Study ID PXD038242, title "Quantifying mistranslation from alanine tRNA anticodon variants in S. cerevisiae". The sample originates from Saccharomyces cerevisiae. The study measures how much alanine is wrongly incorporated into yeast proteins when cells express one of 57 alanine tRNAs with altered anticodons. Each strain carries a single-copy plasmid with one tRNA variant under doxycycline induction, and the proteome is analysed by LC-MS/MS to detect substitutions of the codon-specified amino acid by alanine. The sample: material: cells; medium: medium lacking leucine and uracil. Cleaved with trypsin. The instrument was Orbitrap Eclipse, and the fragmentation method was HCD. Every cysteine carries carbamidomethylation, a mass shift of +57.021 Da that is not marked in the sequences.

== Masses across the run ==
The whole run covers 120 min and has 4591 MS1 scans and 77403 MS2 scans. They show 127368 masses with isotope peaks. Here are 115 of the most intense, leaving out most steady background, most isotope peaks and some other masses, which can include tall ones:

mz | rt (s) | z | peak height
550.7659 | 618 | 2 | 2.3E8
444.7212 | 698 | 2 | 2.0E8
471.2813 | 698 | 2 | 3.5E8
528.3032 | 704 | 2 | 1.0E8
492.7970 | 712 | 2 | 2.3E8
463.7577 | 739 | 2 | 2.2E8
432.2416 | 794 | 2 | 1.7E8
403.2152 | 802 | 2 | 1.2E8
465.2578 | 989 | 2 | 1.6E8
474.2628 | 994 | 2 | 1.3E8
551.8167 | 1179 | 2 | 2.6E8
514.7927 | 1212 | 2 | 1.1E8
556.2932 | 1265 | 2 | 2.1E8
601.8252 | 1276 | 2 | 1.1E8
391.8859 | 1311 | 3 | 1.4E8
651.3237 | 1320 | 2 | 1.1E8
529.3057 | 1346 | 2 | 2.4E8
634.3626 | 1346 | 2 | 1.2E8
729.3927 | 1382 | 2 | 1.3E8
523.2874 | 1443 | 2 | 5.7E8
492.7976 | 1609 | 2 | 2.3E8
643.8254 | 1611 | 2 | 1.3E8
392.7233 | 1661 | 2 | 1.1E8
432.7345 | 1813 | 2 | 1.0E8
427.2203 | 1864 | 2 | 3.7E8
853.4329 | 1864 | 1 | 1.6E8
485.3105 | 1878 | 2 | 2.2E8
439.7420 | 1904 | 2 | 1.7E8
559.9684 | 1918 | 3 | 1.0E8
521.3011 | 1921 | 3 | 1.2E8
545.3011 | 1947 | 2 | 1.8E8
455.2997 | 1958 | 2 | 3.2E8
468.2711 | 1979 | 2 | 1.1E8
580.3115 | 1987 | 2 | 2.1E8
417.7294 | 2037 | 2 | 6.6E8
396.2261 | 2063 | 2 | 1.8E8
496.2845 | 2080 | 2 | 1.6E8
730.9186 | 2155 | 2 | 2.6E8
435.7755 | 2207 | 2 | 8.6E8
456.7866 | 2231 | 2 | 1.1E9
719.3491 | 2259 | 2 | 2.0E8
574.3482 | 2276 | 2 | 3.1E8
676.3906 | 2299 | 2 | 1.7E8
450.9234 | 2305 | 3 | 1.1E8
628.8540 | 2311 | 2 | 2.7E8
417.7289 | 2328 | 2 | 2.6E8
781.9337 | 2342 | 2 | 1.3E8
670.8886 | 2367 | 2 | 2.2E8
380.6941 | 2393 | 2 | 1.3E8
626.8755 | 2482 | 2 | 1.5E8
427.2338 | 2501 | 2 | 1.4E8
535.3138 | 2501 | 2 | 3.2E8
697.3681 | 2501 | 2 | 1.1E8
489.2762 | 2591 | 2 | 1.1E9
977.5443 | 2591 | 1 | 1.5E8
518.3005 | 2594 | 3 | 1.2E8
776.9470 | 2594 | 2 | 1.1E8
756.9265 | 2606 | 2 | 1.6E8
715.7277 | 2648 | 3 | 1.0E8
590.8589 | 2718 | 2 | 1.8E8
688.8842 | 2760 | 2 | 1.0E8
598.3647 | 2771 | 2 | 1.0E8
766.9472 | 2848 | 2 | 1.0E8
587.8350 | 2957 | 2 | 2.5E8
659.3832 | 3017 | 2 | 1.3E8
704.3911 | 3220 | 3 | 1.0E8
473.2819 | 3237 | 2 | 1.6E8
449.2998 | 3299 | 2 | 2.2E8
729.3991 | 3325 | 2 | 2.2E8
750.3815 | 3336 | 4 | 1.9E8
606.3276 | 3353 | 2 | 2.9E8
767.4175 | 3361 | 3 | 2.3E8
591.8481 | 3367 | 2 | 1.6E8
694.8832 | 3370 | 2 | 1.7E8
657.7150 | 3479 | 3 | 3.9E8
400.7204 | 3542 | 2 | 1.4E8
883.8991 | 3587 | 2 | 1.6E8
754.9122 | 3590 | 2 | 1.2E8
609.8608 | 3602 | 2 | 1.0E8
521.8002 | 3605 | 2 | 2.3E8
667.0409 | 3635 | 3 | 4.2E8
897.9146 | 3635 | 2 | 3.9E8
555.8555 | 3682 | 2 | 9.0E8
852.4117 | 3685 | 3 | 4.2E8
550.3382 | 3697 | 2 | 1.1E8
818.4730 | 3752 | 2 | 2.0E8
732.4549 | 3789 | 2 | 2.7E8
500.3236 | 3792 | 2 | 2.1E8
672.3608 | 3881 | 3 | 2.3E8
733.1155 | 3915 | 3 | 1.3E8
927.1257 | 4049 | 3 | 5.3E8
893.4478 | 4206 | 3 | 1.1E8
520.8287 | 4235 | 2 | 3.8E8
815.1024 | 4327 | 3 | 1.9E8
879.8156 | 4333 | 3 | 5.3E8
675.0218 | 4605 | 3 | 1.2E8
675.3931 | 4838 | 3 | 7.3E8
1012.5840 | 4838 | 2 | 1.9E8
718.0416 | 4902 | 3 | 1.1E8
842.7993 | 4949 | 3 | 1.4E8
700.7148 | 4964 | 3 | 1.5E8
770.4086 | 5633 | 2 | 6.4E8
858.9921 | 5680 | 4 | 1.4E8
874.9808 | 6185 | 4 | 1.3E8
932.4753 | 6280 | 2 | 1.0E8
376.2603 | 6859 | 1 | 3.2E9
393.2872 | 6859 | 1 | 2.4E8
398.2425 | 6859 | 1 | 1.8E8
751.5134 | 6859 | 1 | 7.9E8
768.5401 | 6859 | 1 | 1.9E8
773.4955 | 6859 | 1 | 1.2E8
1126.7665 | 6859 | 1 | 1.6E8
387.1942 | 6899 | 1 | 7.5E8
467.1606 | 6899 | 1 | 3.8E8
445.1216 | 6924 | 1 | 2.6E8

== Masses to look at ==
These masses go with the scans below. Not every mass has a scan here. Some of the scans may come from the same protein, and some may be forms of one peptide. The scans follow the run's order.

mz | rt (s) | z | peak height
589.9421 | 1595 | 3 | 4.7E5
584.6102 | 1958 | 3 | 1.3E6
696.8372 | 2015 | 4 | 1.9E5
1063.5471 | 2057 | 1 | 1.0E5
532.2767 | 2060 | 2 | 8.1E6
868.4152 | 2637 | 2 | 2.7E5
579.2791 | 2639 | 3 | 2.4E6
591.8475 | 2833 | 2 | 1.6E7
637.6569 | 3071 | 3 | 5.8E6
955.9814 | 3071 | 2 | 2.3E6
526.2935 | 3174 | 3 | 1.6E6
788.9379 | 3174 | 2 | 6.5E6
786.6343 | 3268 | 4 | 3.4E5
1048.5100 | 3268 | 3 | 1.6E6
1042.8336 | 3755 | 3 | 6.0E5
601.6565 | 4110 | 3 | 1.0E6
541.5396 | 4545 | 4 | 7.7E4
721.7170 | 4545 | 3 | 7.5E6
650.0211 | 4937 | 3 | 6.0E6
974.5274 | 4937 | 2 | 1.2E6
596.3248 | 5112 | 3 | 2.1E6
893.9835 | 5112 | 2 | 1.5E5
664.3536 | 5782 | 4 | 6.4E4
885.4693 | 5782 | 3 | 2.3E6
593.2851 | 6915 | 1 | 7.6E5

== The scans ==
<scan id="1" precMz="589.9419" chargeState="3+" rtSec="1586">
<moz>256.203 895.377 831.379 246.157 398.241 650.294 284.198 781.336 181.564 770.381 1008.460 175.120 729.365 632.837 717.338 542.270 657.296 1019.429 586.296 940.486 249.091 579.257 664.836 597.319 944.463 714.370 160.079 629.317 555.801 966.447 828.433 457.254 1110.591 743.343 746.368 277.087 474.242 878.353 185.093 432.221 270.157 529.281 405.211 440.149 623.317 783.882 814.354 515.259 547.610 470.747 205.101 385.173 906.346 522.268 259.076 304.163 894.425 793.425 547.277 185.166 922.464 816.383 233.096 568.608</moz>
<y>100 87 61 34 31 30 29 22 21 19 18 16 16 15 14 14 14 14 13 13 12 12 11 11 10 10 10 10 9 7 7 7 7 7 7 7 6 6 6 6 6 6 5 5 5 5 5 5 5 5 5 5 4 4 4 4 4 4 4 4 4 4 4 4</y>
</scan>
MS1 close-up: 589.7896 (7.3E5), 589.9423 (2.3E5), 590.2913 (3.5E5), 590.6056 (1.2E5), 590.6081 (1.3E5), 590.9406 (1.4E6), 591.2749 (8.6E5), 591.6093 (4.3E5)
Interpretation: M(ox)EYAMK(succ)KLDHTER
Estimated confidence: tentative
Alternative assignments: M(ox)EYAMKK(succ)LDHTER (speculative)
The peaks do not settle the modification site.
Fragment matches, taking the likeliest candidate: 175.120 = y1, 249.091 = a2, 259.076 = b2-H2O, 277.087 = b2, 304.163 = y2, 405.211 = y3, 440.149 = b3, 542.270 = y4, 568.608 = p-CH4SO+++, 629.317 = y9++, 657.296 = y5, 664.836 = y10++, 746.368 = y11++, 770.381 = y6

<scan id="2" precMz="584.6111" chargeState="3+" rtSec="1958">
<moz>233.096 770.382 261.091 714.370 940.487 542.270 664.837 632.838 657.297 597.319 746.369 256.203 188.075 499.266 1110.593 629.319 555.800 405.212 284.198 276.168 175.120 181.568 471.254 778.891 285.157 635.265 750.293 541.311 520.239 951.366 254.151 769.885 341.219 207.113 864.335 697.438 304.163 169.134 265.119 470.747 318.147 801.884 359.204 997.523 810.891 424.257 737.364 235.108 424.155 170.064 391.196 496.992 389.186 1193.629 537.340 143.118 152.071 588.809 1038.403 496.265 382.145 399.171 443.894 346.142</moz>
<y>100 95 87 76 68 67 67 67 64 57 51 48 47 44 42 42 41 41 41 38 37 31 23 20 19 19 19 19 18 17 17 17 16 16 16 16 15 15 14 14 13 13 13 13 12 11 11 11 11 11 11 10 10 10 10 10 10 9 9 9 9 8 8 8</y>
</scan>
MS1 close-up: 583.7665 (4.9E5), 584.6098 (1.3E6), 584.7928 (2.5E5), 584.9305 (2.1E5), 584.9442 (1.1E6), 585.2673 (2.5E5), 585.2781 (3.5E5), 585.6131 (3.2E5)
Interpretation: MEYAM(ox)K(ac)K(ac)LDHTER
Estimated confidence: good
Fragment matches: 143.118 = K(ac) immonium, 175.120 = y1, 207.113 = YA-CO internal, 233.096 = a2, 235.108 = YA internal, 256.203 = K(ac)L-CO internal, 261.091 = b2, 284.198 = K(ac)L internal, 304.163 = y2, 318.147 = M(ox)K(ac) internal, 341.219 = K(ac)K(ac) internal, 382.145 = YAM(ox) internal, 389.186 = AM(ox)K(ac) internal, 405.212 = y3, 424.155 = b3, 470.747 = y7++, 542.270 = y4, 555.800 = y8++, 597.319 = y9-CH4SO++, 629.319 = y9++, 632.838 = y10-CH4SO++, 657.297 = y5, 664.837 = y10++, 714.370 = y11-CH4SO++, 737.364 = y11-H2O++, 746.369 = y11++, 770.382 = y6, 778.891 = y12-CH4SO++, 801.884 = y12-H2O++, 810.891 = y12++, 940.487 = y7, 1110.593 = y8, 1193.629 = y9-CH4SO

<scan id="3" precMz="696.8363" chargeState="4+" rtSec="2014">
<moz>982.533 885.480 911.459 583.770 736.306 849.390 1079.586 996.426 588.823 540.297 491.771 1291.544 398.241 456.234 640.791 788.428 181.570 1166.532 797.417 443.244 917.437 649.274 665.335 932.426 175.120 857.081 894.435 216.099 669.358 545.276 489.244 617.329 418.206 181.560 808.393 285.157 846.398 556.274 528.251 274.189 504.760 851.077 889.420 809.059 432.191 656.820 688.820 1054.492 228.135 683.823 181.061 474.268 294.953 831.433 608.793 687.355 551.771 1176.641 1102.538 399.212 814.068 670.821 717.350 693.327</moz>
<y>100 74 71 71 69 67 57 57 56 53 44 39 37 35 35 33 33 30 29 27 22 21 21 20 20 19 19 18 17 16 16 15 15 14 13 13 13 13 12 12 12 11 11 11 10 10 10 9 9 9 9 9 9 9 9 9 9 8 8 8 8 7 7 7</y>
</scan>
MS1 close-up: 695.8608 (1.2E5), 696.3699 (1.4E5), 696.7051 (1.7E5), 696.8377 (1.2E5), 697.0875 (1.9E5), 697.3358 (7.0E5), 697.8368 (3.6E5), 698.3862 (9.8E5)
Interpretation: SQEQK(ac)QK(ac)HMEHAALHAEQDAEVR
Estimated confidence: speculative
Fragment matches: 175.120 = y1, 216.099 = b2, 274.189 = y2, 474.268 = y4, 717.350 = y6, 814.068 = y20+++, 846.398 = y7, 857.081 = y21+++, 917.437 = y8, 1054.492 = y9

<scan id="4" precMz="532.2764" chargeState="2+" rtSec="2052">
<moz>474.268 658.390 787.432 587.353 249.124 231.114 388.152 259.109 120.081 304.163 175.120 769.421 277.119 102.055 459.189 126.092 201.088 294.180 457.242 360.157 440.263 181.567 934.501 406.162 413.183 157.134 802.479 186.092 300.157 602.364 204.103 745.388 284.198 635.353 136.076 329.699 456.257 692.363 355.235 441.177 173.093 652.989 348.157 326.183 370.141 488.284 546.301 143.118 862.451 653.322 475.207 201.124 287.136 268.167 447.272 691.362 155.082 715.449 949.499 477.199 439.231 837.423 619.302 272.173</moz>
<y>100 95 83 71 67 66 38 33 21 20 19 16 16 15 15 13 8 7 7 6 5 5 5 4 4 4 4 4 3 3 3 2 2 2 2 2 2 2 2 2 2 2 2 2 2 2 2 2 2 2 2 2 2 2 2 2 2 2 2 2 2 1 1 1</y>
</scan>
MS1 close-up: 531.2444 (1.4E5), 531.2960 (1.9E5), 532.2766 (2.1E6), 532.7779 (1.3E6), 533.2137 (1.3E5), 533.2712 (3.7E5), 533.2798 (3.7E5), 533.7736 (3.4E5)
Interpretation: EFEAIK(ac)ER
Estimated confidence: firm
Fragment matches: 102.055 = a1, 120.081 = F immonium, 126.092 = K(ac)-NH3 immonium, 143.118 = K(ac) immonium, 173.093 = EA-CO internal, 175.120 = y1, 201.088 = EA internal, 249.124 = a2, 259.109 = b2-H2O, 277.119 = b2, 284.198 = IK(ac) internal, 287.136 = y2-NH3, 294.180 = y4++, 300.157 = K(ac)E internal, 304.163 = y2, 329.699 = y5++, 348.157 = FEA internal, 355.235 = AIK(ac) internal, 388.152 = b3-H2O, 406.162 = b3, 456.257 = y3-H2O, 457.242 = y3-NH3, 459.189 = b4-H2O, 474.268 = y3, 477.199 = b4, 587.353 = y4, 658.390 = y5, 769.421 = y6-H2O, 787.432 = y6, 934.501 = y7

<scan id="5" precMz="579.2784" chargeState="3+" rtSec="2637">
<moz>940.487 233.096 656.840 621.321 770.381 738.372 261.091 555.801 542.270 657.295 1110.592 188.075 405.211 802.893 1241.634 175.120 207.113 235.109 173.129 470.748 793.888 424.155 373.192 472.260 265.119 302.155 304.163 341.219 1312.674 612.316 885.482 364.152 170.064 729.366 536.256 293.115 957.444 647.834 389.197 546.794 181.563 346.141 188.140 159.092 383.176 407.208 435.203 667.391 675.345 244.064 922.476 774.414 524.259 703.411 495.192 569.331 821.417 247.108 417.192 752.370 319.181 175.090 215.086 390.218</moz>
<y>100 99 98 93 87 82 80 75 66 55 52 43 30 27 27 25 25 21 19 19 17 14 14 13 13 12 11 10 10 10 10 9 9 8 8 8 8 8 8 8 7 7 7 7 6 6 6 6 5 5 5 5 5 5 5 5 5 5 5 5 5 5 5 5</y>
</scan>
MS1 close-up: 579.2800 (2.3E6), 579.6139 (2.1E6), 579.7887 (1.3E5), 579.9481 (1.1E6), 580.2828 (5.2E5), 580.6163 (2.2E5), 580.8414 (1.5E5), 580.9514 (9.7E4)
Relative to scan 2, this peptide measures about 16.00 Da lighter. Shared peaks include scan 2's y3, y4, y5, y6, y7, y7++, y8 and y8++. Shifted by that mass, divided by the ion's charge: that scan's y9++ to 621.321, y10++ to 656.840, y11++ to 738.372, y12++ to 802.893.
Interpretation: MEYAMK(ac)K(ac)LDHTER
Estimated confidence: good
Fragment matches: 175.120 = y1, 207.113 = YA-CO internal, 233.096 = a2, 235.109 = YA internal, 261.091 = b2, 265.119 = EY-CO internal, 293.115 = EY internal, 302.155 = MK(ac) internal, 304.163 = y2, 341.219 = K(ac)K(ac) internal, 346.141 = EYA-H2O internal, 364.152 = EYA internal, 373.192 = AMK(ac) internal, 405.211 = y3, 424.155 = b3, 470.748 = y7++, 472.260 = MK(ac)K(ac) internal, 495.192 = b4, 524.259 = y4-H2O, 536.256 = YAMK(ac) internal, 542.270 = y4, 546.794 = y8-H2O++, 555.801 = y8++, 569.331 = K(ac)K(ac)LD internal, 612.316 = y9-H2O++, 621.321 = y9++, 647.834 = y10-H2O++, 656.840 = y10++, 657.295 = y5, 729.366 = y11-H2O++, 738.372 = y11++, 752.370 = y6-H2O, 770.381 = y6, 793.888 = y12-H2O++, 802.893 = y12++, 922.476 = y7-H2O, 940.487 = y7, 1110.592 = y8, 1241.634 = y9, 1312.674 = y10

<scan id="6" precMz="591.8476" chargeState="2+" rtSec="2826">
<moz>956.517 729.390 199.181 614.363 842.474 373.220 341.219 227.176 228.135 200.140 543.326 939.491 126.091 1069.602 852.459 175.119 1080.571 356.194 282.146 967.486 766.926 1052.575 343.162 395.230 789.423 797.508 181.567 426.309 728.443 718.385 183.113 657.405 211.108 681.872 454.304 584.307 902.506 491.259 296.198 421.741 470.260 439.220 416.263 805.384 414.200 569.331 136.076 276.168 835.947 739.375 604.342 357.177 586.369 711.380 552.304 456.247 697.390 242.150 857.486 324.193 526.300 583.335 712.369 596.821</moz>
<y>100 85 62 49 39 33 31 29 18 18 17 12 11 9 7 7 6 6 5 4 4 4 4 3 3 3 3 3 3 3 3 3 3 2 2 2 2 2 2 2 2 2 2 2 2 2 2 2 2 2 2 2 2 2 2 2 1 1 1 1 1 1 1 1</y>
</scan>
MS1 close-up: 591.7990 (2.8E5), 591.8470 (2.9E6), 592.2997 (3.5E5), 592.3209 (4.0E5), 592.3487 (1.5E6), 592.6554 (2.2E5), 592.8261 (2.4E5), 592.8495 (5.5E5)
Interpretation: LLNLDAK(ac)PTR
Estimated confidence: firm
Fragment matches: 126.091 = K(ac)-NH3 immonium, 175.119 = y1, 199.181 = a2, 200.140 = LN-CO internal, 227.176 = b2, 228.135 = LN internal, 242.150 = AK(ac) internal, 276.168 = y2, 324.193 = b3-NH3, 341.219 = b3, 343.162 = NLD internal, 356.194 = y3-NH3, 357.177 = DAK(ac) internal, 373.220 = y3, 414.200 = NLDA internal, 421.741 = y7++, 426.309 = a4, 454.304 = b4, 456.247 = LNLD internal, 470.260 = LDAK(ac) internal, 526.300 = y4-NH3, 543.326 = y4, 552.304 = b5-NH3, 569.331 = b5, 583.335 = p-NH3++, 614.363 = y5, 711.380 = y6-H2O, 712.369 = y6-NH3, 729.390 = y6, 842.474 = y7, 939.491 = y8-NH3, 956.517 = y8, 1052.575 = y9-NH3, 1069.602 = y9

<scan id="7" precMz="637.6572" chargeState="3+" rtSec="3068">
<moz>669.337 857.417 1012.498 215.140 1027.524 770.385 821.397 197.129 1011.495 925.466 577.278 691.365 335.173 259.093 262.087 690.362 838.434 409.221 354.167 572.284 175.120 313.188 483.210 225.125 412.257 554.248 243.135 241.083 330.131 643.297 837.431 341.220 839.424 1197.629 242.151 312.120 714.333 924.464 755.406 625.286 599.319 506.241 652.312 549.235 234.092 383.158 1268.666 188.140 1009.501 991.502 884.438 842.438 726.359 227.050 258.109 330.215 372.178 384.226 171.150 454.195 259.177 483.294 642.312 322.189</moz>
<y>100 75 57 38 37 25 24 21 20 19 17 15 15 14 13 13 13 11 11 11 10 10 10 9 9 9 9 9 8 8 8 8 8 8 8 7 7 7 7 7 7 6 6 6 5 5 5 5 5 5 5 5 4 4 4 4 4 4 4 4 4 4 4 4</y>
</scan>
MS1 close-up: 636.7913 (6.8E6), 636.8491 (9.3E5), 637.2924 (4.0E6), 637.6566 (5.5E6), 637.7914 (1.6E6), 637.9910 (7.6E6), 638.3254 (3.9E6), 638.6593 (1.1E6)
Interpretation: EIEEAAAK(ac)K(ac)STPYSFR
Estimated confidence: good
Fragment matches: 175.120 = y1, 215.140 = a2, 225.125 = b2-H2O, 241.083 = EE-H2O internal, 242.151 = AK(ac) internal, 243.135 = b2, 259.093 = EE internal, 312.120 = EEA-H2O internal, 313.188 = AAK(ac) internal, 322.189 = y2, 330.131 = EEA internal, 335.173 = y5++, 341.220 = K(ac)K(ac) internal, 354.167 = b3-H2O, 372.178 = b3, 384.226 = AAAK(ac) internal, 409.221 = y3, 412.257 = AK(ac)K(ac) internal, 483.210 = b4-H2O, 483.294 = AAK(ac)K(ac) internal, 554.248 = b5-H2O, 572.284 = y4, 599.319 = y9++, 625.286 = b6-H2O, 643.297 = b6, 652.312 = y5-NH3, 669.337 = y5, 714.333 = b7, 770.385 = y6, 857.417 = y7, 884.438 = b8, 1027.524 = y8, 1197.629 = y9, 1268.666 = y10

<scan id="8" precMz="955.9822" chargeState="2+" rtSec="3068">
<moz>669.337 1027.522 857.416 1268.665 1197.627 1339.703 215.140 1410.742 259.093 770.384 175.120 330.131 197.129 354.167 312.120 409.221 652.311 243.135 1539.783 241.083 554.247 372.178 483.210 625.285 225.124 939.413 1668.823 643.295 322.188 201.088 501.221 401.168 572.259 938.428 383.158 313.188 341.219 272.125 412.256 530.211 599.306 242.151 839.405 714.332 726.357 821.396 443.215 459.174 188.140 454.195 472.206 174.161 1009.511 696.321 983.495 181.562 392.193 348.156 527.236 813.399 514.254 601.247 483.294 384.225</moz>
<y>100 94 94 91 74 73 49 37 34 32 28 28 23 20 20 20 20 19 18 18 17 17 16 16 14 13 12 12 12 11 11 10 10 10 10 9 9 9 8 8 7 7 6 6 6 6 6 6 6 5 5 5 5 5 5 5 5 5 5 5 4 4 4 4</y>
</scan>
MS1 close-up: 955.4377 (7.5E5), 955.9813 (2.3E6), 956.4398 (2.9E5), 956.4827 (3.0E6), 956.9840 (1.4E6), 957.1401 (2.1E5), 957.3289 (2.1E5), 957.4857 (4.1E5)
Same neutral mass as scan 7, in a different charge state and at about the same time. Shared peaks include that scan's y2, y3, y5, y6, y7, y8, y9 and y10.
Interpretation: EIEEAAAK(ac)K(ac)STPYSFR
Estimated confidence: good
Fragment matches: 175.120 = y1, 201.088 = EA internal, 215.140 = a2, 225.124 = b2-H2O, 241.083 = EE-H2O internal, 242.151 = AK(ac) internal, 243.135 = b2, 259.093 = EE internal, 272.125 = EAA internal, 312.120 = EEA-H2O internal, 313.188 = AAK(ac) internal, 322.188 = y2, 330.131 = EEA internal, 341.219 = K(ac)K(ac) internal, 348.156 = PYS internal, 354.167 = b3-H2O, 372.178 = b3, 384.225 = AAAK(ac) internal, 392.193 = y3-NH3, 401.168 = EEAA internal, 409.221 = y3, 412.256 = AK(ac)K(ac) internal, 443.215 = IEEA internal, 483.210 = b4-H2O, 483.294 = AAK(ac)K(ac) internal, 501.221 = b4, 554.247 = b5-H2O, 572.259 = b5, 625.285 = b6-H2O, 643.295 = b6, 652.311 = y5-NH3, 669.337 = y5, 696.321 = b7-H2O, 714.332 = b7, 770.384 = y6, 839.405 = y7-H2O, 857.416 = y7, 1009.511 = y8-H2O, 1027.522 = y8, 1197.627 = y9, 1268.665 = y10, 1339.703 = y11, 1410.742 = y12, 1539.783 = y13, 1668.823 = y14

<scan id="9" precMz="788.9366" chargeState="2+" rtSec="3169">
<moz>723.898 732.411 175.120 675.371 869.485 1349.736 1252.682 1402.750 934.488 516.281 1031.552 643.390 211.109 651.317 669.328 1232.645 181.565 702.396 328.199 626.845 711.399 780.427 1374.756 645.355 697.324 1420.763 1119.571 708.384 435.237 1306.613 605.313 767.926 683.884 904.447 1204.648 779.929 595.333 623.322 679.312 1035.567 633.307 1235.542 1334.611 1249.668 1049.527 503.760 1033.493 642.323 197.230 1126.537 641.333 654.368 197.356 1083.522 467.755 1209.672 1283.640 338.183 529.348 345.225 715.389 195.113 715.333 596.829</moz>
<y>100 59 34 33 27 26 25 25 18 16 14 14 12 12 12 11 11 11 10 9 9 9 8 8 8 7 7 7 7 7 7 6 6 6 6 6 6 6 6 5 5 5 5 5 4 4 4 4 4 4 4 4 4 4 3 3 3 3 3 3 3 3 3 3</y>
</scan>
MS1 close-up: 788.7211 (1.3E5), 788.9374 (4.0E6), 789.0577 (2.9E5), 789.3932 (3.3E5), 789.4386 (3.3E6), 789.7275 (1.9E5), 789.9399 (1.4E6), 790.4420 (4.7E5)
Interpretation: (ac)-APPPFRPENAIK(ac)R
Estimated confidence: firm
Fragment matches: 175.120 = y1, 195.113 = PP internal, 211.109 = b2, 328.199 = y2-NH3, 345.225 = y2, 529.348 = y4, 595.333 = PPPFR internal, 626.845 = y10-NH3++, 643.390 = y5, 675.371 = y11-NH3++, 683.884 = y11++, 708.384 = b6, 723.898 = y12-NH3++, 732.411 = y12++, 779.929 = p-H2O++, 780.427 = p-NH3++, 869.485 = y7, 934.488 = b8, 1119.571 = b10, 1204.648 = a11, 1232.645 = b11, 1252.682 = y10-NH3, 1349.736 = y11-NH3, 1374.756 = a12, 1402.750 = b12

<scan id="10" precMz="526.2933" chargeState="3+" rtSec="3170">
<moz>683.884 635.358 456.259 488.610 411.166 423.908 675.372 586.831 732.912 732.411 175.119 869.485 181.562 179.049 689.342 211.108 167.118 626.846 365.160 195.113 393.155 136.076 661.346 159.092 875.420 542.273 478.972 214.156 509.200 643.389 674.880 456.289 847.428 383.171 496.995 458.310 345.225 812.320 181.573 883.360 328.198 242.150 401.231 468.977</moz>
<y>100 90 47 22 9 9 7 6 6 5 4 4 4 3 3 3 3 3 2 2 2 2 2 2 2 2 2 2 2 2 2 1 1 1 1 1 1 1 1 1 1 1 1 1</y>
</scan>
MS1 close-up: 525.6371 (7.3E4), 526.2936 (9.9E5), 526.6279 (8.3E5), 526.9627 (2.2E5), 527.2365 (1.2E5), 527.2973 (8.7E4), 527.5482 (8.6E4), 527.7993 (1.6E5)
The same neutral mass as scan 9, at another charge and at about the same time. Shared peaks include that scan's b2, y1, y2, y5, y7, y11++ and y12++.
Interpretation: (ac)-APPPFRPENAIK(ac)R
Estimated confidence: firm
Fragment matches: 167.118 = PP-CO internal, 175.119 = y1, 195.113 = PP internal, 211.108 = b2, 328.198 = y2-NH3, 345.225 = y2, 401.231 = PFR internal, 423.908 = y10+++, 456.259 = y11+++, 458.310 = y3, 488.610 = y12+++, 586.831 = y9++, 626.846 = y10-NH3++, 635.358 = y10++, 643.389 = y5, 674.880 = y11-H2O++, 675.372 = y11-NH3++, 683.884 = y11++, 732.411 = y12++, 732.912 = y12++ iso1, 869.485 = y7

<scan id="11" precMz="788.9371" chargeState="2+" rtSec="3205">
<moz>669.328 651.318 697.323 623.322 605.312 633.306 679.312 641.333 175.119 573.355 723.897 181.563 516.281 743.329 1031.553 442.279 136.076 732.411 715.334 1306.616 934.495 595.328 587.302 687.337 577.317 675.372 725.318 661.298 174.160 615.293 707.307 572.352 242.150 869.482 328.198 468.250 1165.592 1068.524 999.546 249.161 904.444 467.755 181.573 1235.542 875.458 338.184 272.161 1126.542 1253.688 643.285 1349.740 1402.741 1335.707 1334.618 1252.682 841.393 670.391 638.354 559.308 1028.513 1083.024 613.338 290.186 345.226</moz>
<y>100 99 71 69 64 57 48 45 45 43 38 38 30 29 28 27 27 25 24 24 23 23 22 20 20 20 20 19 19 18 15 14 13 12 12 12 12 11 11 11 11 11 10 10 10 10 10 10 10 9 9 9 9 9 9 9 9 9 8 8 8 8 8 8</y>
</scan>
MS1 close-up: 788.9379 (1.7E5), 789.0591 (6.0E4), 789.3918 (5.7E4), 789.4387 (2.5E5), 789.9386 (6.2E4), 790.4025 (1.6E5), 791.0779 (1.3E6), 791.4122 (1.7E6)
Same precursor as scan 9. Recurring here: that scan's b8, b12, y1, y2, y7 and y12++.
Interpretation: (ac)-APPPFRPENAIK(ac)R
Estimated confidence: good
Fragment matches: 175.119 = y1, 328.198 = y2-NH3, 345.226 = y2, 675.372 = y11-NH3++, 723.897 = y12-NH3++, 732.411 = y12++, 869.482 = y7, 934.495 = b8, 1252.682 = y10-NH3, 1253.688 = y10-NH3 iso1, 1349.740 = y11-NH3, 1402.741 = b12

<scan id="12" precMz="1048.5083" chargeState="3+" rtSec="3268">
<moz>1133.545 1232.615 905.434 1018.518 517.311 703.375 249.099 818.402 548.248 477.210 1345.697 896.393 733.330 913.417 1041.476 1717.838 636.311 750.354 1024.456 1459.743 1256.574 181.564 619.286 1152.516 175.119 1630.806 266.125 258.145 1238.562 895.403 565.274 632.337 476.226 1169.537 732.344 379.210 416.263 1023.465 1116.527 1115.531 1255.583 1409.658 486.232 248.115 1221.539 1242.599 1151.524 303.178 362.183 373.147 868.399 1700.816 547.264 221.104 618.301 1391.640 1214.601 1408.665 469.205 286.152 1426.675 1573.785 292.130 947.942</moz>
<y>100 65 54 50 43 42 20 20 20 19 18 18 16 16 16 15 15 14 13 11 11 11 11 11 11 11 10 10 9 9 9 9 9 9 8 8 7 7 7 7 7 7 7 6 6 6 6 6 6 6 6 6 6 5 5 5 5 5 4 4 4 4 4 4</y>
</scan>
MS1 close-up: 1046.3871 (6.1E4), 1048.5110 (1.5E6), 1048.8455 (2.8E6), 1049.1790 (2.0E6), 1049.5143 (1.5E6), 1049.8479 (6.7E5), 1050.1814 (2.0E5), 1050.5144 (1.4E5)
Interpretation: QHLDAANYQQSK(ac)SGNNLVDLSDADTLQR
Estimated confidence: firm
Fragment matches: 175.119 = y1, 248.115 = b2-H2O, 249.099 = b2-NH3, 258.145 = SK(ac) internal, 266.125 = b2, 286.152 = y2-NH3, 292.130 = YQ internal, 303.178 = y2, 362.183 = b3-NH3, 373.147 = SGNN internal, 379.210 = b3, 416.263 = y3, 476.226 = b4-H2O, 477.210 = b4-NH3, 517.311 = y4, 547.264 = b5-H2O, 548.248 = b5-NH3, 565.274 = b5, 618.301 = b6-H2O, 619.286 = b6-NH3, 632.337 = y5, 636.311 = b6, 703.375 = y6, 732.344 = b7-H2O, 733.330 = b7-NH3, 750.354 = b7, 818.402 = y7, 895.403 = b8-H2O, 896.393 = b8-NH3, 905.434 = y8, 913.417 = b8, 947.942 = b17-NH3++, 1018.518 = y9, 1023.465 = b9-H2O, 1024.456 = b9-NH3, 1041.476 = b9, 1115.531 = y10-H2O, 1116.527 = y10-NH3, 1133.545 = y10, 1151.524 = b10-H2O, 1152.516 = b10-NH3, 1169.537 = b10, 1214.601 = y11-H2O, 1232.615 = y11, 1238.562 = b11-H2O, 1256.574 = b11, 1345.697 = y12, 1408.665 = b12-H2O, 1409.658 = b12-NH3, 1426.675 = b12, 1459.743 = y13, 1573.785 = y14, 1630.806 = y15, 1700.816 = y16-NH3, 1717.838 = y16

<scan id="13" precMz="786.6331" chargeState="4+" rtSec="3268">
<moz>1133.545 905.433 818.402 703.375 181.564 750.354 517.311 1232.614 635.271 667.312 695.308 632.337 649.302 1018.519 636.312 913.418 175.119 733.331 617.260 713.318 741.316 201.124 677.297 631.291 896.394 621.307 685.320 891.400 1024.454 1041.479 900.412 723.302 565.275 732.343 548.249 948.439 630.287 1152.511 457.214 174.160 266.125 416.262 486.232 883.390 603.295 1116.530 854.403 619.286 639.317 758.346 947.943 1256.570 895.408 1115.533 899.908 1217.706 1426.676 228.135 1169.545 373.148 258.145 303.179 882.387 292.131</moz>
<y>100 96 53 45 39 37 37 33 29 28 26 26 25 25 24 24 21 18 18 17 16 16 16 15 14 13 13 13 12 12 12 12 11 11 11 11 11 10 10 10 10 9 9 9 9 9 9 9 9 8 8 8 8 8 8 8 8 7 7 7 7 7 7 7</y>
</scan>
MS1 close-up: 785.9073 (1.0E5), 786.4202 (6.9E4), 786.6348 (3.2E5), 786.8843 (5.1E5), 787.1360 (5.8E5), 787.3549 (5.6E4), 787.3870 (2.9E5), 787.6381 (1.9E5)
Same neutral mass as scan 12, in a different charge state and at about the same time. Recurring here: scan 12's y4, y5, y6, y7, y8, y9, y10 and y11.
Interpretation: QHLDAANYQQSK(ac)SGNNLVDLSDADTLQR
Estimated confidence: firm
Fragment matches: 175.119 = y1, 201.124 = LS internal, 228.135 = NL internal, 258.145 = SK(ac) internal, 266.125 = b2, 292.131 = YQ internal, 303.179 = y2, 373.148 = SGNN internal, 416.262 = y3, 457.214 = b8++, 517.311 = y4, 548.249 = b5-NH3, 565.275 = b5, 619.286 = b6-NH3, 632.337 = y5, 636.312 = b6, 703.375 = y6, 732.343 = b7-H2O, 733.331 = b7-NH3, 750.354 = b7, 818.402 = y7, 891.400 = b16-NH3++, 895.408 = b8-H2O, 896.394 = b8-NH3, 899.908 = b16++, 900.412 = b16++ iso1, 905.433 = y8, 913.418 = b8, 947.943 = b17-NH3++, 948.439 = b17-NH3++ iso1, 1018.519 = y9, 1024.454 = b9-NH3, 1041.479 = b9, 1115.533 = y10-H2O, 1116.530 = y10-H2O iso1, 1133.545 = y10, 1152.511 = b10-NH3, 1169.545 = b10, 1232.614 = y11, 1256.570 = b11, 1426.676 = b12

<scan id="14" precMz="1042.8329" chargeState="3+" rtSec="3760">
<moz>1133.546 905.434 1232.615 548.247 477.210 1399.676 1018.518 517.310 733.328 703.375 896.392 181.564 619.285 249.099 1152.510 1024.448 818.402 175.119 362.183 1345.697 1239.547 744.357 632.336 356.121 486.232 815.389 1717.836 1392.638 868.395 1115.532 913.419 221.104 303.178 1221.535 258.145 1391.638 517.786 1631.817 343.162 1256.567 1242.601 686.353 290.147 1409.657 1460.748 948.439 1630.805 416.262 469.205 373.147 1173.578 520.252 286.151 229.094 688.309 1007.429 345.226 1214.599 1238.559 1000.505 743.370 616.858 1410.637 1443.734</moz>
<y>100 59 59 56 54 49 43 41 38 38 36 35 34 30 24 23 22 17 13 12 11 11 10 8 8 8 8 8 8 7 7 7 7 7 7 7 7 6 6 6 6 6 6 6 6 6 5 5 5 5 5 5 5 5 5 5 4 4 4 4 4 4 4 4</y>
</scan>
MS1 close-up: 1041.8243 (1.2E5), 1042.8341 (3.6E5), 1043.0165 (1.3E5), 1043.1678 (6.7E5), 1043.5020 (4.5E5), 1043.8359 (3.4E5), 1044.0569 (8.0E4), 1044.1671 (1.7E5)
Against scan 12, the neutral mass is about 17.03 Da lighter. Shared peaks include scan 12's y7, y8, y9, y10, y11, y12, y15 and y16. Moved by the same mass: that scan's b2 to 249.099, b3 to 362.183, b5 to 548.247, b6 to 619.285, b7 to 733.328.
Interpretation: (pyro)-QHLDAANYQQSK(ac)SGNNLVDLSDADTLQR
Estimated confidence: firm
Fragment matches: 175.119 = y1, 221.104 = a2, 229.094 = NN internal, 249.099 = b2, 258.145 = SK(ac) internal, 286.151 = y2-NH3, 303.178 = y2, 362.183 = b3, 373.147 = SGNN internal, 416.262 = y3, 477.210 = b4, 517.310 = y4, 520.252 = a5, 548.247 = b5, 619.285 = b6, 632.336 = y5, 686.353 = y6-NH3, 703.375 = y6, 733.328 = b7, 818.402 = y7, 868.395 = a8, 896.392 = b8, 905.434 = y8, 1000.505 = y9-H2O, 1007.429 = b9-NH3, 1018.518 = y9, 1024.448 = b9, 1115.532 = y10-H2O, 1133.546 = y10, 1152.510 = b10, 1214.599 = y11-H2O, 1221.535 = b11-H2O, 1232.615 = y11, 1239.547 = b11, 1345.697 = y12, 1391.638 = b12-H2O, 1392.638 = b12-H2O iso1, 1409.657 = b12, 1630.805 = y15, 1631.817 = y15 iso1, 1717.836 = y16

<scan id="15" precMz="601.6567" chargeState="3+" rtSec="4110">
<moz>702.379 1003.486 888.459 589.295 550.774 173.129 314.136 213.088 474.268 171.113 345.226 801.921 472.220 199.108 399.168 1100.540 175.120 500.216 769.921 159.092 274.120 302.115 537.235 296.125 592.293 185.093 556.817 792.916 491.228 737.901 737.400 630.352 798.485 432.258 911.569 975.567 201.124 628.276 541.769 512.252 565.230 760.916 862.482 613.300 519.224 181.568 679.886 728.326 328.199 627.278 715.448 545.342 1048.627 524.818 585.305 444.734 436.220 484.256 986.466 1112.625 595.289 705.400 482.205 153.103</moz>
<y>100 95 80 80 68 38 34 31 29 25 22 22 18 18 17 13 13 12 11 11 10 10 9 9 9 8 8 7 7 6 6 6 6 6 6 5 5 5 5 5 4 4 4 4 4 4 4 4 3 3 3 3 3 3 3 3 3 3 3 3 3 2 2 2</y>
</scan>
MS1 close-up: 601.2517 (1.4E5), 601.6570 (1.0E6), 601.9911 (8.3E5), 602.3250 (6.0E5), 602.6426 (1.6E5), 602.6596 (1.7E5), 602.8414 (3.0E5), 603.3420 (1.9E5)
Interpretation: SIEDVFHLM(ox)K(ac)ISK(ac)R
Estimated confidence: good
Fragment matches: 173.129 = a2, 175.120 = y1, 201.124 = b2, 328.199 = y2-NH3, 345.226 = y2, 432.258 = y3, 524.818 = y8-CH4SO++, 545.342 = y4, 556.817 = y8++, 630.352 = y9++, 679.886 = y10++, 705.400 = y11-CH4SO++, 715.448 = y5, 737.400 = y11++, 737.901 = y11++ iso1, 769.921 = y12-CH4SO++, 792.916 = y12-H2O++, 798.485 = y6-CH4SO, 801.921 = y12++, 862.482 = y6, 911.569 = y7-CH4SO, 975.567 = y7, 1048.627 = y8-CH4SO, 1112.625 = y8

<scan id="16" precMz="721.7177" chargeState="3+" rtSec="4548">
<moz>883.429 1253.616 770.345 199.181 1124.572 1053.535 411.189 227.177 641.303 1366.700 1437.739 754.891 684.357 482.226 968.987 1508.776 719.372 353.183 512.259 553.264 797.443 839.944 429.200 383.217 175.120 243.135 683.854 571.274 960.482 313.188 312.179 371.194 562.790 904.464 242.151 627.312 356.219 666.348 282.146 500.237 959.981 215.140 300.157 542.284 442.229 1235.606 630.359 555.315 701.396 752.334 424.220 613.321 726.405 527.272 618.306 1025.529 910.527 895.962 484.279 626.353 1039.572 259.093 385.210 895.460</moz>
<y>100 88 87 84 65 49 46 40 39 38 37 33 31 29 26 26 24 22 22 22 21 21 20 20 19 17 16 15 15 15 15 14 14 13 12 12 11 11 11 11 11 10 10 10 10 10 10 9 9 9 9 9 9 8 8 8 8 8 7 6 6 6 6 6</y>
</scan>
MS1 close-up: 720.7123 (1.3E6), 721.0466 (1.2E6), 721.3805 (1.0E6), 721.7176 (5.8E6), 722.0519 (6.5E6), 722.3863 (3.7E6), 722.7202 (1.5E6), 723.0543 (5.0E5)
Interpretation: ILEEK(ac)AAIEAK(ac)LEEEAHR
Estimated confidence: good
Fragment matches: 175.120 = y1, 199.181 = a2, 215.140 = LE-CO internal, 227.177 = b2, 242.151 = K(ac)A internal, 243.135 = LE internal, 259.093 = EE internal, 282.146 = EK(ac)-H2O internal, 300.157 = EK(ac) internal, 312.179 = y2, 313.188 = K(ac)AA internal, 353.183 = EK(ac)A-H2O internal, 356.219 = b3, 371.194 = EK(ac)A internal, 383.217 = y3, 385.210 = AAIE internal, 411.189 = EEK(ac)-H2O internal, 429.200 = EEK(ac) internal, 442.229 = EK(ac)AA internal, 484.279 = IEAK(ac) internal, 500.237 = EEK(ac)A internal, 512.259 = y4, 527.272 = y8++, 542.284 = LEEK(ac) internal, 562.790 = y9++, 618.306 = y10-H2O++, 627.312 = y10++, 641.303 = y5, 683.854 = y11++, 719.372 = y12++, 726.405 = b6, 752.334 = y6-H2O, 754.891 = y13++, 770.345 = y6, 797.443 = b7, 839.944 = y14++, 883.429 = y7, 895.460 = y15-H2O++, 895.962 = y15-H2O++ iso1, 904.464 = y15++, 910.527 = b8, 959.981 = y16-H2O++, 960.482 = y16-NH3++, 968.987 = y16++, 1025.529 = y17++, 1039.572 = b9, 1053.535 = y8, 1124.572 = y9, 1235.606 = y10-H2O, 1253.616 = y10, 1366.700 = y11, 1437.739 = y12, 1508.776 = y13

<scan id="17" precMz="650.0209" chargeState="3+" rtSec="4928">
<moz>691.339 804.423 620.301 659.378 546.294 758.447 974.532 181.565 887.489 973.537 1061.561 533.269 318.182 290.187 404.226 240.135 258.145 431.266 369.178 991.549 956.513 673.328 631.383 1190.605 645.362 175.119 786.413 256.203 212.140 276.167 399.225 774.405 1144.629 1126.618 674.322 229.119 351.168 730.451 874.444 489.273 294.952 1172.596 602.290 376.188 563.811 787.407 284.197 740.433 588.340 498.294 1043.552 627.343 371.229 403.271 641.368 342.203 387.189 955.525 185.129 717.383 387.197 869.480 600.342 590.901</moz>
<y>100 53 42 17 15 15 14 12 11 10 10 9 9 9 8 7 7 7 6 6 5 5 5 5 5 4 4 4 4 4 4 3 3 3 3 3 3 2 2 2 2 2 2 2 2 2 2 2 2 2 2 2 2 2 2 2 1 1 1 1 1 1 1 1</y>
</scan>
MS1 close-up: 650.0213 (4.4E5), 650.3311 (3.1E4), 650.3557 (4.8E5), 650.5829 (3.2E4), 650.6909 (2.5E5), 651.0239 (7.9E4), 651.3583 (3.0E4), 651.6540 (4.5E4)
Interpretation: K(ac)FIDLVESK(ac)IASEQTR
Estimated confidence: good
Fragment matches: 175.119 = y1, 185.129 = IA internal, 229.119 = ID internal, 240.135 = SK(ac)-H2O internal, 256.203 = K(ac)I-CO internal, 258.145 = SK(ac) internal, 276.167 = y2, 284.197 = K(ac)I internal, 290.187 = a2, 318.182 = b2, 342.203 = IDL internal, 369.178 = ESK(ac)-H2O internal, 371.229 = SK(ac)I internal, 376.188 = FID internal, 387.189 = ESK(ac) internal, 387.197 = y3-NH3, 403.271 = a3, 404.226 = y3, 431.266 = b3, 489.273 = FIDL internal, 533.269 = y4, 546.294 = b4, 563.811 = b9-H2O++, 602.290 = y5-H2O, 620.301 = y5, 631.383 = a5, 641.368 = b5-H2O, 659.378 = b5, 673.328 = y6-H2O, 691.339 = y6, 730.451 = a6, 740.433 = b6-H2O, 758.447 = b6, 786.413 = y7-H2O, 804.423 = y7, 869.480 = b7-H2O, 887.489 = b7, 956.513 = b8-H2O, 974.532 = p++, 1043.552 = y9-H2O, 1061.561 = y9, 1126.618 = b9-H2O, 1144.629 = b9, 1172.596 = y10-H2O, 1190.605 = y10

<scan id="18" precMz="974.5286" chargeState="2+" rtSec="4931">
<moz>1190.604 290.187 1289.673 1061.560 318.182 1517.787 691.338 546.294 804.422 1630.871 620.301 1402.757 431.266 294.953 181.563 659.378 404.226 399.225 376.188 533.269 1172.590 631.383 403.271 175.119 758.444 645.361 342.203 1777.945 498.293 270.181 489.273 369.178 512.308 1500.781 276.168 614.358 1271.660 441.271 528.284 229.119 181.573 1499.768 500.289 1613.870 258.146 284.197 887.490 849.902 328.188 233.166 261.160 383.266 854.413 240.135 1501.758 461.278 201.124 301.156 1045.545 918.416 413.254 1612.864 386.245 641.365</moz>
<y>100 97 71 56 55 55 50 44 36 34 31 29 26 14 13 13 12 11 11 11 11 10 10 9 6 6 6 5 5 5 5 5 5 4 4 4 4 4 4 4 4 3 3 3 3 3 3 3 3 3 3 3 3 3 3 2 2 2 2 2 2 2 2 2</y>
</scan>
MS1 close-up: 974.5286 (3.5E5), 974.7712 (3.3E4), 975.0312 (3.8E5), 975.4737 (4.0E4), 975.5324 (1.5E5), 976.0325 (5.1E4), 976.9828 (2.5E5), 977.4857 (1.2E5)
Same neutral mass as scan 17, in a different charge state and at about the same time. Recurring here: scan 17's y2, y3, y4, y5, y6, y7, y9 and y10.
Interpretation: K(ac)FIDLVESK(ac)IASEQTR
Estimated confidence: good
Fragment matches: 175.119 = y1, 201.124 = ID-CO internal, 229.119 = ID internal, 233.166 = FI-CO internal, 240.135 = SK(ac)-H2O internal, 258.146 = SK(ac) internal, 261.160 = FI internal, 276.168 = y2, 284.197 = K(ac)I internal, 290.187 = a2, 301.156 = b2-NH3, 318.182 = b2, 328.188 = DLV internal, 342.203 = IDL internal, 376.188 = FID internal, 403.271 = a3, 404.226 = y3, 413.254 = b3-H2O, 431.266 = b3, 441.271 = IDLV internal, 489.273 = FIDL internal, 528.284 = b4-H2O, 533.269 = y4, 546.294 = b4, 620.301 = y5, 631.383 = a5, 641.365 = b5-H2O, 659.378 = b5, 691.338 = y6, 758.444 = b6, 804.422 = y7, 887.490 = b7, 1061.560 = y9, 1172.590 = y10-H2O, 1190.604 = y10, 1271.660 = y11-H2O, 1289.673 = y11, 1402.757 = y12, 1499.768 = y13-H2O, 1500.781 = y13-H2O iso1, 1517.787 = y13, 1612.864 = y14-H2O, 1613.870 = y14-H2O iso1, 1630.871 = y14, 1777.945 = y15

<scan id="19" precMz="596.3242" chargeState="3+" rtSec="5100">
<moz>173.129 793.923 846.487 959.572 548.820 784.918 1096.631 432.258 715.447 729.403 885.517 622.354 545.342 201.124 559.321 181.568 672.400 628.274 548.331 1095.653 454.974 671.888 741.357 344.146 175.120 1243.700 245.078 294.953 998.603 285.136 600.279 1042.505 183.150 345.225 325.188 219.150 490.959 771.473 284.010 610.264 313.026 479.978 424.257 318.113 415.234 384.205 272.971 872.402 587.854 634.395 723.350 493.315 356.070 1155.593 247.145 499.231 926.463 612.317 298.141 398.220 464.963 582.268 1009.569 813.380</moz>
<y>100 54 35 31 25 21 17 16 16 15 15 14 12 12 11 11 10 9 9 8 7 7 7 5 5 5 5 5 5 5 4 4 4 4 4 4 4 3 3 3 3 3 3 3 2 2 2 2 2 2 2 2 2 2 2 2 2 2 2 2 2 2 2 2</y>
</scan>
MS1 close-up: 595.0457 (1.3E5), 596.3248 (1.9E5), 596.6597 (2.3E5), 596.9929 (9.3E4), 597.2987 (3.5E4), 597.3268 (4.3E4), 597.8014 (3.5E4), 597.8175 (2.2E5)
Relative to scan 15, this peptide measures about 16.00 Da lighter. The peaks in common include that scan's b2, y1, y2, y3, y4 and y5. Moved by the same mass, divided by the ion's charge: scan 15's y6 to 846.487, y7 to 959.572, y8 to 1096.631, y8++ to 548.820, y9++ to 622.354.
Interpretation: SIEDVFHLMK(ac)ISK(ac)R
Estimated confidence: good
Fragment matches: 173.129 = a2, 175.120 = y1, 201.124 = b2, 219.150 = VF-CO internal, 245.078 = ED internal, 247.145 = VF internal, 285.136 = FH internal, 344.146 = EDV internal, 345.225 = y2, 384.205 = VFH internal, 398.220 = FHL internal, 415.234 = y3-NH3, 432.258 = y3, 499.231 = DVFH internal, 545.342 = y4, 548.820 = y8++, 622.354 = y9++, 671.888 = y10++, 715.447 = y5, 729.403 = y11++, 784.918 = y12-H2O++, 793.923 = y12++, 846.487 = y6, 959.572 = y7, 1096.631 = y8, 1243.700 = y9

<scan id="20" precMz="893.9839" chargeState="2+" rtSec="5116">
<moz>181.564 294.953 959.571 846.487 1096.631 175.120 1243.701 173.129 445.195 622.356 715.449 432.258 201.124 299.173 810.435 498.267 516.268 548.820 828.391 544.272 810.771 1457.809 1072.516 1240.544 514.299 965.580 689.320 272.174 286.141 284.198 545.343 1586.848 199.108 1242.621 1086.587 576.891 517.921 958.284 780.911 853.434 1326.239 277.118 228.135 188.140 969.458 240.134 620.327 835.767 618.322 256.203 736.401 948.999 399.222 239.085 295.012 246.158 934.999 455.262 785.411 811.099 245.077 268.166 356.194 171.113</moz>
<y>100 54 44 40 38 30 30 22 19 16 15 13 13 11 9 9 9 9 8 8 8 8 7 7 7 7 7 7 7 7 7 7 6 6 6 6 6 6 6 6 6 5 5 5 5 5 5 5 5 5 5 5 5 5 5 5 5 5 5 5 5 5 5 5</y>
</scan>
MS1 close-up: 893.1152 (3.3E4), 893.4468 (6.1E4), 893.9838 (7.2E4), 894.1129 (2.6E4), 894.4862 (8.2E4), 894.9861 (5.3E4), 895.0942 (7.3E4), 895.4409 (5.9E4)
The same neutral mass as scan 19, in a different charge state and at about the same time. The peaks in common include that scan's y4, y5, y6, y7, y8, y8++, y9 and y9++.
Interpretation: SIEDVFHLMK(ac)ISK(ac)R
Estimated confidence: good
Fragment matches: 173.129 = a2, 175.120 = y1, 201.124 = b2, 245.077 = ED internal, 256.203 = K(ac)I-CO internal, 284.198 = K(ac)I internal, 432.258 = y3, 445.195 = b4, 545.343 = y4, 548.820 = y8++, 622.356 = y9++, 715.449 = y5, 785.411 = y12-NH3++, 828.391 = b7, 846.487 = y6, 959.571 = y7, 1072.516 = b9, 1096.631 = y8, 1242.621 = b10, 1243.701 = y9, 1457.809 = y11, 1586.848 = y12

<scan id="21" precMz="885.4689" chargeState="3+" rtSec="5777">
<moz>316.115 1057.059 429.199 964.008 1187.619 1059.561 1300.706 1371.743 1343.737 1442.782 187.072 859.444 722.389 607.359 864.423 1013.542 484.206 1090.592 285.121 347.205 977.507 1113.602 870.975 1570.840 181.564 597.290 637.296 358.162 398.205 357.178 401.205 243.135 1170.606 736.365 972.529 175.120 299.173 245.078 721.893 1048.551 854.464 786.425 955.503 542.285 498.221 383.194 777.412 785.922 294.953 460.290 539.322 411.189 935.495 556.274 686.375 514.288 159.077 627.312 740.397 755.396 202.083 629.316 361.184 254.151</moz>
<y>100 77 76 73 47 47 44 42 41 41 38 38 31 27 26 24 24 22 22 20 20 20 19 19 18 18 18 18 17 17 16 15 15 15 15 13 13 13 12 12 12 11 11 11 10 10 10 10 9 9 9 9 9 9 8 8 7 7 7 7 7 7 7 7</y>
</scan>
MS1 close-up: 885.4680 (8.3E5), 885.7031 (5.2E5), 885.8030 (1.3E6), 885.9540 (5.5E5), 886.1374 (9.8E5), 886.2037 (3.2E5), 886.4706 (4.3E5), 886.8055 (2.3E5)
Interpretation: ADELISVGEK(ac)QAALQSLHDFITAR
Estimated confidence: firm
Fragment matches: 159.077 = a2, 175.120 = y1, 187.072 = b2, 243.135 = EL internal, 245.078 = DE internal, 299.173 = K(ac)Q internal, 316.115 = b3, 347.205 = y3, 357.178 = GEK(ac) internal, 358.162 = DEL internal, 401.205 = a4, 411.189 = b4-H2O, 429.199 = b4, 460.290 = y4, 514.288 = a5, 542.285 = b5, 607.359 = y5, 629.316 = b6, 686.375 = y12++, 721.893 = y13++, 722.389 = y6, 777.412 = y14-NH3++, 785.922 = y14++, 786.425 = y14++ iso1, 859.444 = y7, 870.975 = y15++, 935.495 = y16++, 955.503 = y8-NH3, 964.008 = y17++, 972.529 = y8, 1013.542 = y18++, 1048.551 = y19-NH3++, 1057.059 = y19++, 1059.561 = y9, 1113.602 = y20++, 1187.619 = y10, 1300.706 = y11, 1371.743 = y12, 1442.782 = y13, 1570.840 = y14

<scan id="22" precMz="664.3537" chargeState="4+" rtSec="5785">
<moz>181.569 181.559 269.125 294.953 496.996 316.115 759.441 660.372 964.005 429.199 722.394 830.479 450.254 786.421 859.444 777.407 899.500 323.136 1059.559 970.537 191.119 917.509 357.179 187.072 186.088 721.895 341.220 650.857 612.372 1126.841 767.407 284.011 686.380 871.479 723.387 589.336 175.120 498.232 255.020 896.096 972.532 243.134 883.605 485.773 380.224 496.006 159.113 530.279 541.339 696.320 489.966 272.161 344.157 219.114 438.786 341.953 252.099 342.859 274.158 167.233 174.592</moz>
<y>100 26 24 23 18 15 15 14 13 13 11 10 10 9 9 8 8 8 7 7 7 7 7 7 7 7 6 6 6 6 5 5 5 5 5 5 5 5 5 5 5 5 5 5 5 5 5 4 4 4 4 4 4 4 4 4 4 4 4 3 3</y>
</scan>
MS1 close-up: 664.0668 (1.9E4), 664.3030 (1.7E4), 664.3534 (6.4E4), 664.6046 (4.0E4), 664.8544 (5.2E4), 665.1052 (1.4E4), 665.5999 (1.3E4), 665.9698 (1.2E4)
Same neutral mass as scan 21, in a different charge state and at about the same time. The peaks in common include scan 21's y1, y6, y7, y8, y9, y12++, y13++ and y17++.
Interpretation: ADELISVGEK(ac)QAALQSLHDFITAR
Estimated confidence: firm
Fragment matches: 175.120 = y1, 187.072 = b2, 316.115 = b3, 357.179 = GEK(ac) internal, 429.199 = b4, 530.279 = y9++, 650.857 = y11++, 686.380 = y12++, 721.895 = y13++, 722.394 = y6, 777.407 = y14-NH3++, 859.444 = y7, 964.005 = y17++, 972.532 = y8, 1059.559 = y9

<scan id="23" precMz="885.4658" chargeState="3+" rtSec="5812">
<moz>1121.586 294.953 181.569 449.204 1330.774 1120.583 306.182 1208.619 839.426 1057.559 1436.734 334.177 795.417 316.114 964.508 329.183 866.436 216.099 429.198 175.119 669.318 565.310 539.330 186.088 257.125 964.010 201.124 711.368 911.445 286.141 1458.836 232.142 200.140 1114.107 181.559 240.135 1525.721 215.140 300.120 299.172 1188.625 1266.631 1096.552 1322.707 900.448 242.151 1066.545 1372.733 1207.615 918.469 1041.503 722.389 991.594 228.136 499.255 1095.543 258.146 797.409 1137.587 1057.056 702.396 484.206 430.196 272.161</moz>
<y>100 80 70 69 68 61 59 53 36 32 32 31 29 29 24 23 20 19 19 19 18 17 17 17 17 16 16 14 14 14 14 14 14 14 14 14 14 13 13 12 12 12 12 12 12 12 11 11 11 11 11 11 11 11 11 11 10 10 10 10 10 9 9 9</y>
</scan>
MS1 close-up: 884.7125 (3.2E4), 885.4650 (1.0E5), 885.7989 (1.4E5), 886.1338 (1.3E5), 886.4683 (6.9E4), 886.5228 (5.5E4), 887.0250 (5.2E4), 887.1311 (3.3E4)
The same precursor as scan 21. The peaks in common include scan 21's b3, b4, y1, y6, y17++ and y19++.
Interpretation: ADELISVGEK(ac)QAALQSLHDFITAR
Estimated confidence: good
Fragment matches: 175.119 = y1, 316.114 = b3, 429.198 = b4, 722.389 = y6, 964.010 = y17++, 964.508 = y17++ iso1, 1057.056 = y19++, 1066.545 = b10-H2O, 1266.631 = b12-NH3

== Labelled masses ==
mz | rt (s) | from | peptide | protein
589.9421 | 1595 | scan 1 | M(ox)EYAMK(succ)KLDHTER (site uncertain) | RPG1
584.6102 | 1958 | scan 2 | MEYAM(ox)K(ac)K(ac)LDHTER | RPG1
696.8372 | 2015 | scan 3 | SQEQK(ac)QK(ac)HMEHAALHAEQDAEVR (only a guess) | RPG1, if the peptide is right
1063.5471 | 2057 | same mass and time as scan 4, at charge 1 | EFEAIK(ac)ER | RPG1
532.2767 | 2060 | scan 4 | EFEAIK(ac)ER | RPG1
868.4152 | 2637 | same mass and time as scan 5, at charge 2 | MEYAMK(ac)K(ac)LDHTER | RPG1
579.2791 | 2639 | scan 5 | MEYAMK(ac)K(ac)LDHTER | RPG1
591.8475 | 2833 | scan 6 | LLNLDAK(ac)PTR | RPG1
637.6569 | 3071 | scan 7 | EIEEAAAK(ac)K(ac)STPYSFR | RPG1
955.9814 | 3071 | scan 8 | EIEEAAAK(ac)K(ac)STPYSFR | RPG1
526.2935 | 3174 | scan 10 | (ac)-APPPFRPENAIK(ac)R | RPG1
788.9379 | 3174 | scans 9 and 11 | (ac)-APPPFRPENAIK(ac)R | RPG1
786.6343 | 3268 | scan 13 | QHLDAANYQQSK(ac)SGNNLVDLSDADTLQR | RPG1
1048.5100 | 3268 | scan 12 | QHLDAANYQQSK(ac)SGNNLVDLSDADTLQR | RPG1
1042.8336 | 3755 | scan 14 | (pyro)-QHLDAANYQQSK(ac)SGNNLVDLSDADTLQR | RPG1
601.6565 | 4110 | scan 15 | SIEDVFHLM(ox)K(ac)ISK(ac)R | RPG1
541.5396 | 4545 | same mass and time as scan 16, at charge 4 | ILEEK(ac)AAIEAK(ac)LEEEAHR | RPG1
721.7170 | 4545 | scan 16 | ILEEK(ac)AAIEAK(ac)LEEEAHR | RPG1
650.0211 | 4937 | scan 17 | K(ac)FIDLVESK(ac)IASEQTR | RPG1
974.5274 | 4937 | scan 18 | K(ac)FIDLVESK(ac)IASEQTR | RPG1
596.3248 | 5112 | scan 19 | SIEDVFHLMK(ac)ISK(ac)R | RPG1
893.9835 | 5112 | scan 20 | SIEDVFHLMK(ac)ISK(ac)R | RPG1
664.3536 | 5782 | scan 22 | ADELISVGEK(ac)QAALQSLHDFITAR | RPG1
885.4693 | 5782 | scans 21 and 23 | ADELISVGEK(ac)QAALQSLHDFITAR | RPG1
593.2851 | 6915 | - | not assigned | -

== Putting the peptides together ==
- Scans 1, 2, 4, 5, 6, 7, 8, 9, 10, 11, 12, 13, 14, 15, 16, 17, 18, 19, 20, 21, 22 and 23: 10 peptides of Eukaryotic translation initiation factor 3 subunit A (RPG1, P38249). These scans cover residues 2-38, 95-110, 208-235, 259-272, 354-363, 634-651, 660-667, 716-728 and 859-874 of its 964 residues. Scan 3 may belong here too.